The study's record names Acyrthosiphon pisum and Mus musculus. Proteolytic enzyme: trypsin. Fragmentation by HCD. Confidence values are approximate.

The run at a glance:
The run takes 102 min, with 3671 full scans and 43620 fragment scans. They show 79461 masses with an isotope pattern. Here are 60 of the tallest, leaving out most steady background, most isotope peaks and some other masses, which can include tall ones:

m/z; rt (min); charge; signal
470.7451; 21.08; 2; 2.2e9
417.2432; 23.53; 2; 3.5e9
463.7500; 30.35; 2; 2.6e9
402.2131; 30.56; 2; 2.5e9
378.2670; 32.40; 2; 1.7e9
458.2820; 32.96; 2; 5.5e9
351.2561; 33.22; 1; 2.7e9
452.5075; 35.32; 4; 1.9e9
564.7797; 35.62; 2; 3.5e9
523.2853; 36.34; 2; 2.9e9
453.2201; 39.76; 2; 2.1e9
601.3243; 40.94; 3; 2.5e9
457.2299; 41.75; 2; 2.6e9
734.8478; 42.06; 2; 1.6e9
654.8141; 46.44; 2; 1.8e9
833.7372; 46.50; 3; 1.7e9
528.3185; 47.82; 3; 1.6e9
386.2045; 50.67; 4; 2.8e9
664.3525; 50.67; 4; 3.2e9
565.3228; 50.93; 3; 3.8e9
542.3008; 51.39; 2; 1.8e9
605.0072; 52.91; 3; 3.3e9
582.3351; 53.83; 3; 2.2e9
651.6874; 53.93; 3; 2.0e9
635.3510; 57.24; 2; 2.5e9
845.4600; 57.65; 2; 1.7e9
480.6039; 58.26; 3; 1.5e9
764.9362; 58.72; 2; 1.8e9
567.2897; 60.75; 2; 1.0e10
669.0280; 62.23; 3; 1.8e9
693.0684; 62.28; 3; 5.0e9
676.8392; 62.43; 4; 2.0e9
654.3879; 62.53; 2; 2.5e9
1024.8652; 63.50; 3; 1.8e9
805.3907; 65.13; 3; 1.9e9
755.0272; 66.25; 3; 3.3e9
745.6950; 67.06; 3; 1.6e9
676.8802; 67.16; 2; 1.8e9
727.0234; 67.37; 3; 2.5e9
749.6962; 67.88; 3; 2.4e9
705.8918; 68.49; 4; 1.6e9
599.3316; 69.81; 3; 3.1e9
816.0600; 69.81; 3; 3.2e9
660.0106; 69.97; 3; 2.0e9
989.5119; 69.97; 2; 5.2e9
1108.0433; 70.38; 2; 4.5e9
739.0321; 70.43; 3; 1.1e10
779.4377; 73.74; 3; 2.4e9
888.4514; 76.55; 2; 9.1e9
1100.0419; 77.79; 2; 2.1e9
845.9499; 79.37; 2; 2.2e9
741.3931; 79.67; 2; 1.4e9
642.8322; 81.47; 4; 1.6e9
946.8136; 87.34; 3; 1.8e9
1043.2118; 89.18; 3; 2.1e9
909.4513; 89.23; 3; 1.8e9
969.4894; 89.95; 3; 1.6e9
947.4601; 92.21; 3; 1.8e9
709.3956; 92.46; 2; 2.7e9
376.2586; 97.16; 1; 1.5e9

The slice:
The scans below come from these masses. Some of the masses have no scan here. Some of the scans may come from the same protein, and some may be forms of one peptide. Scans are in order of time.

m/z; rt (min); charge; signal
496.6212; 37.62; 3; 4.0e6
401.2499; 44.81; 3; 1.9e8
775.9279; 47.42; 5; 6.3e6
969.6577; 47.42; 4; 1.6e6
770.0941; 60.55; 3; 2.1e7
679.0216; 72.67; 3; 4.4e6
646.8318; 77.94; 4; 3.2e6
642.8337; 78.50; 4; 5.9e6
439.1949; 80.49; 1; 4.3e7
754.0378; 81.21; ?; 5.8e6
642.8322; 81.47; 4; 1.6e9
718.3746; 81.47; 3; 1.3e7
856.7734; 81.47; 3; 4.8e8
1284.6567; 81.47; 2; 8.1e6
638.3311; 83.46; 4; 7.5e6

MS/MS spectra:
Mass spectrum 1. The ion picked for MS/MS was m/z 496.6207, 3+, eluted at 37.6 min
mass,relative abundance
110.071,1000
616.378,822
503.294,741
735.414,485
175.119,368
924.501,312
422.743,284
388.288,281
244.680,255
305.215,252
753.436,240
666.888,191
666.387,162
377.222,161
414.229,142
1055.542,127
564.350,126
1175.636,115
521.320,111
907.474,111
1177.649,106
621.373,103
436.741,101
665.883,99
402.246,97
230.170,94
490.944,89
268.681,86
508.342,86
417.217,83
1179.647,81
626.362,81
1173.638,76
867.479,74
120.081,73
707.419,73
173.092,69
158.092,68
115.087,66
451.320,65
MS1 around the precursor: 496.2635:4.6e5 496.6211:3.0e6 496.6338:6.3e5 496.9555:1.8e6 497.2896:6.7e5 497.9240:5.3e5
Assignment: K[TMTpro]MGNHLTNLR (confidence 0.80); or [TMTpro]-KMGNHLTNLR (confidence 0.20)
Source protein: Ferritin light chain 1 (Ftl1, P29391)
Peak identities (first sequence):
110.071: imm(H)
158.092: y1-NH3
175.119: y1
305.215: tag ion
377.222: y6++
402.246: y3
436.741: b5++
490.944: precursor-NH3+++
503.294: y4
564.350: b2
616.378: y5
621.373: b3
707.419: a4
735.414: b4
753.436: y6
867.479: y7
907.474: y8-NH3
924.501: y8
1055.542: y9

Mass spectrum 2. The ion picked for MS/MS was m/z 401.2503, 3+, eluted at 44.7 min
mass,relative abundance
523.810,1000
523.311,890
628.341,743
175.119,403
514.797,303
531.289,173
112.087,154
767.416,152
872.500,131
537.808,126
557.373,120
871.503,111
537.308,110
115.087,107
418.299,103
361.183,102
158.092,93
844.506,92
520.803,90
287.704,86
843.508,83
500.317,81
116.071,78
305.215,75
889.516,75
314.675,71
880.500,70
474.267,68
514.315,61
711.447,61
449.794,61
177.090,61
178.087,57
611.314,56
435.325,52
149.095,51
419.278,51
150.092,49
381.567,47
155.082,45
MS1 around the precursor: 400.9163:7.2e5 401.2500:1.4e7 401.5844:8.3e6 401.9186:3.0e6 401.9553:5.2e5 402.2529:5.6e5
Assignment: [TMTpro]-LRPGLGER (confidence 0.99)
Source protein: Gamma-aminobutyric acid receptor subunit alpha-1 (Gabra1, P62812) (or a close relative)
Peak identities:
112.087: imm(R-NH3)
158.092: y1-NH3
175.119: y1
287.704: b2++
305.215: tag ion
314.675: y6++
361.183: y3
418.299: b1
449.794: b6++
474.267: y4
514.315: b7++
531.289: y5
557.373: b2-NH3
611.314: y6-NH3
628.341: y6
711.447: b4-NH3
767.416: y7-NH3

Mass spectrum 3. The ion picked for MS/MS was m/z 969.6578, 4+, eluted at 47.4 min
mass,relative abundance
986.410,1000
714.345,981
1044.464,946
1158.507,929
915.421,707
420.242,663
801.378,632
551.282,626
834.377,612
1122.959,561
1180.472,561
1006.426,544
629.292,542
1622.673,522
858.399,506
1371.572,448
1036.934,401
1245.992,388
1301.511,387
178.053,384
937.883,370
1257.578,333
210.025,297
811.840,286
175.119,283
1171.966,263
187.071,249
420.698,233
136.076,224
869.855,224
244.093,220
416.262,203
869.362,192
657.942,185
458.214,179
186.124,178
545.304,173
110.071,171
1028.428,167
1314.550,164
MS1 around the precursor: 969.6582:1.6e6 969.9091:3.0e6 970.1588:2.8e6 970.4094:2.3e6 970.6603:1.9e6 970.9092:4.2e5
Assignment: [TMTpro]-N[Deamidated]MYSGGENVQMNGDTPHDGGHGGGGHGDC[Carbamidomethyl]EELQR as its M+1 isotope (confidence 0.90)
Source protein: Electrogenic sodium bicarbonate cotransporter 1 (Slc4a4, O88343)
Peak identities:
110.071: imm(H)
136.076: imm(Y)
175.119: y1
187.071: int GE
244.093: int EN
416.262: y3
420.242: b1
545.304: y4
551.282: b2
657.942: y19+++
714.345: b3
801.378: b4
811.840: y16++
834.377: y6
858.399: b5
869.362: y17++
915.421: b6
937.883: y18++
986.410: y19++
1006.426: y8
1028.428: y20-NH3++
1036.934: y20++
1044.464: b7
1122.959: y22++
1158.507: b8
1257.578: b9
1314.550: y12
1371.572: y13
1622.673: y16

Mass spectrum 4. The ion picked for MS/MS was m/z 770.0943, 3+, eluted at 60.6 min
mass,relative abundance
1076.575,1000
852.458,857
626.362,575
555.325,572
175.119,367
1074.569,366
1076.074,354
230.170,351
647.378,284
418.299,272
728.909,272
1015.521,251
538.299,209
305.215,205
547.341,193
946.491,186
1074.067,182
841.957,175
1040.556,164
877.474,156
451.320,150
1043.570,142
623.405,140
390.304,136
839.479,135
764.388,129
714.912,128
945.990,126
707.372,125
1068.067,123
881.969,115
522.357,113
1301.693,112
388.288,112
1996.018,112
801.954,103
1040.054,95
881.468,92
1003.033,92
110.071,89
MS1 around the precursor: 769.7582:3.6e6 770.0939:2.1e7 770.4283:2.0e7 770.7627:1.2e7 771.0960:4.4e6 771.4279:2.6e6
Assignment: [TMTpro]-IEC[Carbamidomethyl]GPK[TMTpro]YPEAPPSVR (confidence 0.99)
Source protein: Ubiquitin-conjugating enzyme E2 variant 1 (Ube2v1, Q9CZY3)
Peak identities:
175.119: y1
305.215: tag ion
390.304: a1
418.299: b1
538.299: y5-NH3
547.341: b2
555.325: y5
626.362: y6
647.378: b6++
707.372: b3
728.909: b7++
764.388: b4
841.957: b9++
852.458: y8
877.474: b10++
881.468: y13++
881.969: y13++ isotope
945.990: y14++
946.491: y14++ isotope
1015.521: y9

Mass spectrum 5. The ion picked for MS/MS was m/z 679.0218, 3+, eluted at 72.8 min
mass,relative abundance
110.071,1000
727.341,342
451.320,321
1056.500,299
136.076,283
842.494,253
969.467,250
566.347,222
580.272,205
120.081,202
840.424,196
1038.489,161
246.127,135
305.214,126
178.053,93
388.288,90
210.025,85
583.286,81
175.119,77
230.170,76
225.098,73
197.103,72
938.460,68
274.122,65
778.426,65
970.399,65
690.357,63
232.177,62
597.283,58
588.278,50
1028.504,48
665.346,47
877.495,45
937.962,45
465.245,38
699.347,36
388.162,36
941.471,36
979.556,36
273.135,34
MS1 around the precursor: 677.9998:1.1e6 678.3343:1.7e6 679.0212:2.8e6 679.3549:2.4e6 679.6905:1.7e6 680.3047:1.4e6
Assignment: [TMTpro]-C[Carbamidomethyl]DFLESHYLDK[TMTpro] (confidence 0.99)
Source protein: Ferritin light chain 1 (Ftl1, P29391)
Peak identities:
110.071: imm(H)
120.081: imm(F)
136.076: imm(Y)
197.103: int SH-CO
225.098: int SH
305.214: tag ion
388.162: int SHY
451.320: y1
465.245: b1
566.347: y2
580.272: b2
588.278: b7-H2O++
597.283: b7++
699.347: a3
727.341: b3
840.424: b4
842.494: y4
941.471: a5
969.467: b5
979.556: y5
1028.504: a6
1038.489: b6-H2O
1056.500: b6

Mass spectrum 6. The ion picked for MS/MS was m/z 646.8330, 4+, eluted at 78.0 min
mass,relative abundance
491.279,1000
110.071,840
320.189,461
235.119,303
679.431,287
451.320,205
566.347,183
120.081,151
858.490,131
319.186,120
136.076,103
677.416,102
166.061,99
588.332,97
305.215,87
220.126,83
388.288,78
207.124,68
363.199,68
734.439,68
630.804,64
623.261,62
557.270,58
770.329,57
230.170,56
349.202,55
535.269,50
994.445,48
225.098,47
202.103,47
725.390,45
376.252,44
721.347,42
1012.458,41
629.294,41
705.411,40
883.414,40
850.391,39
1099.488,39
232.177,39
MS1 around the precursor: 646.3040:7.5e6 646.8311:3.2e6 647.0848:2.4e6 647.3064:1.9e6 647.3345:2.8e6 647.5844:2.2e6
Assignment: unassigned

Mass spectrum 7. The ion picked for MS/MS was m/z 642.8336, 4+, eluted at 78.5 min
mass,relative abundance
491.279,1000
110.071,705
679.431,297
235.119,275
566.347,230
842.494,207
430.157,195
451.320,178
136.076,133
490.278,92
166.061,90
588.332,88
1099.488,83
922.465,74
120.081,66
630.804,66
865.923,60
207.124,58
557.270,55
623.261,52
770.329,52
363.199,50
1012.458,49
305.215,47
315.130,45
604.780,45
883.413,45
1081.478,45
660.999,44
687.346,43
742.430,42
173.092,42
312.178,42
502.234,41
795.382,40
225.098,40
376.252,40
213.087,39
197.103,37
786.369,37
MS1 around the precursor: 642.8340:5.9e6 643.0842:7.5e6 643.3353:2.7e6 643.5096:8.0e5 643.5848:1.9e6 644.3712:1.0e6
Relative to scan 5, the neutral mass is about 533.26 Da heavier. The peaks in common include scan 5's y1, y2 and y4.
Assignment: [TMTpro]-ADPHLC[Carbamidomethyl]DFLESHYLDK[TMTpro] (confidence 0.99)
Source protein: a variant or close relative of Ferritin light chain 1 (Ftl1, P29391)
Peak identities:
110.071: imm(H)
120.081: imm(F)
136.076: imm(Y)
197.103: int SH-CO
207.124: int PH-CO
213.087: int DP
225.098: int SH
235.119: int PH
305.215: tag ion
363.199: b4++
376.252: b1
451.320: y1
490.278: y5++
491.279: b2
557.270: b7++
566.347: y2
588.332: b3
623.261: int PHLC[Carbamidomethyl]D
630.804: b8++
660.999: y13+++
679.431: y3
687.346: b9++
770.329: int PHLC[Carbamidomethyl]DF
795.382: b11++
842.494: y4
865.923: y11++
922.465: y12++

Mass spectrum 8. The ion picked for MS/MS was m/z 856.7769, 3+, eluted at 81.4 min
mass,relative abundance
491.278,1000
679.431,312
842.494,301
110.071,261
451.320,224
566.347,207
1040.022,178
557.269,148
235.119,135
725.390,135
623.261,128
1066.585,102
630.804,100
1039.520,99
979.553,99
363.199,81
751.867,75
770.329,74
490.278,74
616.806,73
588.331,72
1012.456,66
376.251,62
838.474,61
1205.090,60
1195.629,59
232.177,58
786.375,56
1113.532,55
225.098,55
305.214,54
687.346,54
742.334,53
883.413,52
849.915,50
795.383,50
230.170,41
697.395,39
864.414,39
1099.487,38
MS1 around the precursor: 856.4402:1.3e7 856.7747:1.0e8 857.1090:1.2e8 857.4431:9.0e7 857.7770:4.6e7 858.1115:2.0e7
Same neutral mass as scan 7, in a different charge state, but 3 min later. Shared peaks include that scan's b8++, b9++, b11++, y1, y2, y3, y4 and y5++.
Assignment: [TMTpro]-ADPHLC[Carbamidomethyl]DFLESHYLDK[TMTpro] (confidence 0.99)
Source protein: a variant or close relative of Ferritin light chain 1 (Ftl1, P29391)
Peak identities:
110.071: imm(H)
225.098: int SH
235.119: int PH
305.214: tag ion
363.199: b4++
376.251: b1
451.320: y1
490.278: y5++
491.278: b2
557.269: b7++
566.347: y2
588.331: b3
623.261: int PHLC[Carbamidomethyl]D
630.804: b8++
679.431: y3
687.346: b9++
697.395: a4
725.390: b4
751.867: b10++
770.329: int PHLC[Carbamidomethyl]DF
786.375: b11-H2O++
795.383: b11++
838.474: b5
842.494: y4
979.553: y5
1039.520: y14++
1040.022: y14++ isotope
1066.585: y6
1113.532: b7
1195.629: y7

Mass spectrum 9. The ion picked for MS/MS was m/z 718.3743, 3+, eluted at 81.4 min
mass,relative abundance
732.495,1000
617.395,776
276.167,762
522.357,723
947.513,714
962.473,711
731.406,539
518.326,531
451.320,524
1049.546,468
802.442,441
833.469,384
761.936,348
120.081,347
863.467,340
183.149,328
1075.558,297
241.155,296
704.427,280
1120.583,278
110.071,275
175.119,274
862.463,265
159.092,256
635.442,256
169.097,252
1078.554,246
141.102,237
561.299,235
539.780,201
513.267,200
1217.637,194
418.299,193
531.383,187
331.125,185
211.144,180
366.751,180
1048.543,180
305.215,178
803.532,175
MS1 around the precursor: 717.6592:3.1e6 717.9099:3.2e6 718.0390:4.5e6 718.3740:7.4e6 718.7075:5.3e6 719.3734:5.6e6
Assignment: [TMTpro]-NVVSENMLC[Carbamidomethyl]AGIIGDTR (confidence 0.99)
Source protein: Vitamin K-dependent protein C (Proc, P33587)
Peak identities:
175.119: y1
276.167: y2
305.215: tag ion
331.125: int SEN
518.326: b2
561.299: y5
617.395: b3
704.427: b4
731.406: y7
802.442: y8
833.469: b5
947.513: b6
962.473: y9
1075.558: y10
1078.554: b7

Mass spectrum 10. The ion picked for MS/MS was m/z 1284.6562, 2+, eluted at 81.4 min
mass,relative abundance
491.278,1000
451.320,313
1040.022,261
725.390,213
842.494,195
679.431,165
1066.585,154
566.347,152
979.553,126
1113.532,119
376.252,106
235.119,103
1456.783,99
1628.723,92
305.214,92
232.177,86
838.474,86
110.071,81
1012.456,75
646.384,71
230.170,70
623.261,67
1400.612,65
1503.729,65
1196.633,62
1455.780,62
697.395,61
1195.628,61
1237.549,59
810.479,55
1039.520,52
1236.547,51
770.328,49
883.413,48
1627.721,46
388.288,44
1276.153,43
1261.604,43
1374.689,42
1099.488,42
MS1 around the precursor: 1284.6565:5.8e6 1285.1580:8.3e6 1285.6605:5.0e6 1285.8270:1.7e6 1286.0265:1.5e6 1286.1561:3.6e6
The same neutral mass as scan 7, in a different charge state, but 3 min later. The peaks in common include that scan's b1, b2, y1, y2, y3 and y4.
Assignment: [TMTpro]-ADPHLC[Carbamidomethyl]DFLESHYLDK[TMTpro] (confidence 0.99)
Source protein: a variant or close relative of Ferritin light chain 1 (Ftl1, P29391)
Peak identities:
110.071: imm(H)
235.119: int PH
305.214: tag ion
376.252: b1
451.320: y1
491.278: b2
566.347: y2
623.261: int PHLC[Carbamidomethyl]D
679.431: y3
697.395: a4
725.390: b4
770.328: int PHLC[Carbamidomethyl]DF
810.479: a5
838.474: b5
842.494: y4
979.553: y5
1039.520: y14++
1066.585: y6
1113.532: b7
1195.628: y7
1196.633: y7 isotope
1276.153: precursor-NH3++
1455.780: y9
1456.783: y9 isotope

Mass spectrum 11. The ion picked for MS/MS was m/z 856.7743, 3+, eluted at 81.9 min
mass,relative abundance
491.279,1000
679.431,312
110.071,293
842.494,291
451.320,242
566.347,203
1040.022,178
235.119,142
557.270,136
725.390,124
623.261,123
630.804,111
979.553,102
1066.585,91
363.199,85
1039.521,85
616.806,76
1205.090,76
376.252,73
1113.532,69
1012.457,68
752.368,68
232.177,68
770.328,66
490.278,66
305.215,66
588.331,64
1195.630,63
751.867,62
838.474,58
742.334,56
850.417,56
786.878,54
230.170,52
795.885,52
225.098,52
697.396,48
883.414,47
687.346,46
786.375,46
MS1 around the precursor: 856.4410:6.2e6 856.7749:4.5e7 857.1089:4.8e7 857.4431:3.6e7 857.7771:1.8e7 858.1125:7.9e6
The same neutral mass as scan 10, at another charge and at about the same time. Recurring here: that scan's y1, y2, y3, y4, y5, y6, y7 and y14++.
Assignment: [TMTpro]-ADPHLC[Carbamidomethyl]DFLESHYLDK[TMTpro] (confidence 0.99)
Source protein: a variant or close relative of Ferritin light chain 1 (Ftl1, P29391)
Peak identities:
110.071: imm(H)
225.098: int SH
235.119: int PH
305.215: tag ion
363.199: b4++
376.252: b1
451.320: y1
490.278: y5++
491.279: b2
557.270: b7++
566.347: y2
588.331: b3
623.261: int PHLC[Carbamidomethyl]D
630.804: b8++
679.431: y3
687.346: b9++
697.396: a4
725.390: b4
751.867: b10++
752.368: b10++ isotope
770.328: int PHLC[Carbamidomethyl]DF
786.375: b11-H2O++
786.878: b11-H2O++ isotope
838.474: b5
842.494: y4
979.553: y5
1039.521: y14++
1040.022: y14++ isotope
1066.585: y6
1113.532: b7
1195.630: y7

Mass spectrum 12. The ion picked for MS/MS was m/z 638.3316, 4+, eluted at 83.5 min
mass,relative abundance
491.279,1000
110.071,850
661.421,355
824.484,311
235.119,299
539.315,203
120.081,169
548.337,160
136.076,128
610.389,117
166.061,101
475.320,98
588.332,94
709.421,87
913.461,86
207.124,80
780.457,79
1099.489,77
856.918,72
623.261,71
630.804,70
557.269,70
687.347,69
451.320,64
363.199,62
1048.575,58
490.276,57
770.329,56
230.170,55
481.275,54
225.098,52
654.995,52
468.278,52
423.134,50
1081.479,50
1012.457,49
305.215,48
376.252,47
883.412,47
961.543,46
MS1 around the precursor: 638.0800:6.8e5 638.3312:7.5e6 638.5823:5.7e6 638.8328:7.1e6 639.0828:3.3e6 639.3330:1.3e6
Compared with scan 10, this peptide measures about 18.00 Da lighter. Recurring here: that scan's b1, b2 and y1. Moved by the same mass: scan 10's y2 to 548.337, y3 to 661.421, y4 to 824.484, y5 to 961.543, y6 to 1048.575.
Assignment: [TMTpro]-ADPHLC[Carbamidomethyl]DFLESHYLD[Dehydrated]K[TMTpro] (confidence 0.90)
Source protein: a variant or close relative of Ferritin light chain 1 (Ftl1, P29391)
Peak identities:
110.071: imm(H)
120.081: imm(F)
136.076: imm(Y)
207.124: int PH-CO
225.098: int SH
235.119: int PH
305.215: tag ion
363.199: b4++
376.252: b1
423.134: int C[Carbamidomethyl]DF
451.320: y1
481.275: y5++
491.279: b2
548.337: y2
557.269: b7++
588.332: b3
623.261: int PHLC[Carbamidomethyl]D
630.804: b8++
654.995: y13+++
661.421: y3
687.347: b9++
770.329: int PHLC[Carbamidomethyl]DF
824.484: y4
856.918: y11++
913.461: y12++
961.543: y5
1048.575: y6

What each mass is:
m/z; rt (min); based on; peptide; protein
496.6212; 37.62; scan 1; K[TMTpro]MGNHLTNLR (site uncertain); Ftl1
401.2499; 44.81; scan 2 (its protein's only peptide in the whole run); [TMTpro]-LRPGLGER; Gabra1 (or a close relative) (rests on one peptide)
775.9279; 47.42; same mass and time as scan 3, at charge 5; [TMTpro]-N[Deamidated]MYSGGENVQMNGDTPHDGGHGGGGHGDC[Carbamidomethyl]EELQR as its M+1 isotope; Slc4a4
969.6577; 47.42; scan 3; [TMTpro]-N[Deamidated]MYSGGENVQMNGDTPHDGGHGGGGHGDC[Carbamidomethyl]EELQR as its M+1 isotope; Slc4a4
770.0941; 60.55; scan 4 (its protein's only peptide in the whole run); [TMTpro]-IEC[Carbamidomethyl]GPK[TMTpro]YPEAPPSVR; Ube2v1 (rests on one peptide)
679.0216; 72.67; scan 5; [TMTpro]-C[Carbamidomethyl]DFLESHYLDK[TMTpro]; Ftl1
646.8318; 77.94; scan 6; no label; -
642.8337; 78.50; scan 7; [TMTpro]-ADPHLC[Carbamidomethyl]DFLESHYLDK[TMTpro]; a variant or close relative of Ftl1
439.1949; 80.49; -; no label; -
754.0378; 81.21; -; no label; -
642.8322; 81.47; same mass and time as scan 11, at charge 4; [TMTpro]-ADPHLC[Carbamidomethyl]DFLESHYLDK[TMTpro]; a variant or close relative of Ftl1
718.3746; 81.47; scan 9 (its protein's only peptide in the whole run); [TMTpro]-NVVSENMLC[Carbamidomethyl]AGIIGDTR; Proc (rests on one peptide)
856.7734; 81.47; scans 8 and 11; [TMTpro]-ADPHLC[Carbamidomethyl]DFLESHYLDK[TMTpro]; a variant or close relative of Ftl1
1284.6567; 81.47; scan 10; [TMTpro]-ADPHLC[Carbamidomethyl]DFLESHYLDK[TMTpro]; a variant or close relative of Ftl1
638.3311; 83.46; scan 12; [TMTpro]-ADPHLC[Carbamidomethyl]DFLESHYLD[Dehydrated]K[TMTpro]; a variant or close relative of Ftl1

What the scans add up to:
- Scans 1, 5, 7, 8, 10, 11 and 12: 3 peptides of Ferritin light chain 1 (Ftl1, P29391) or of its close relatives.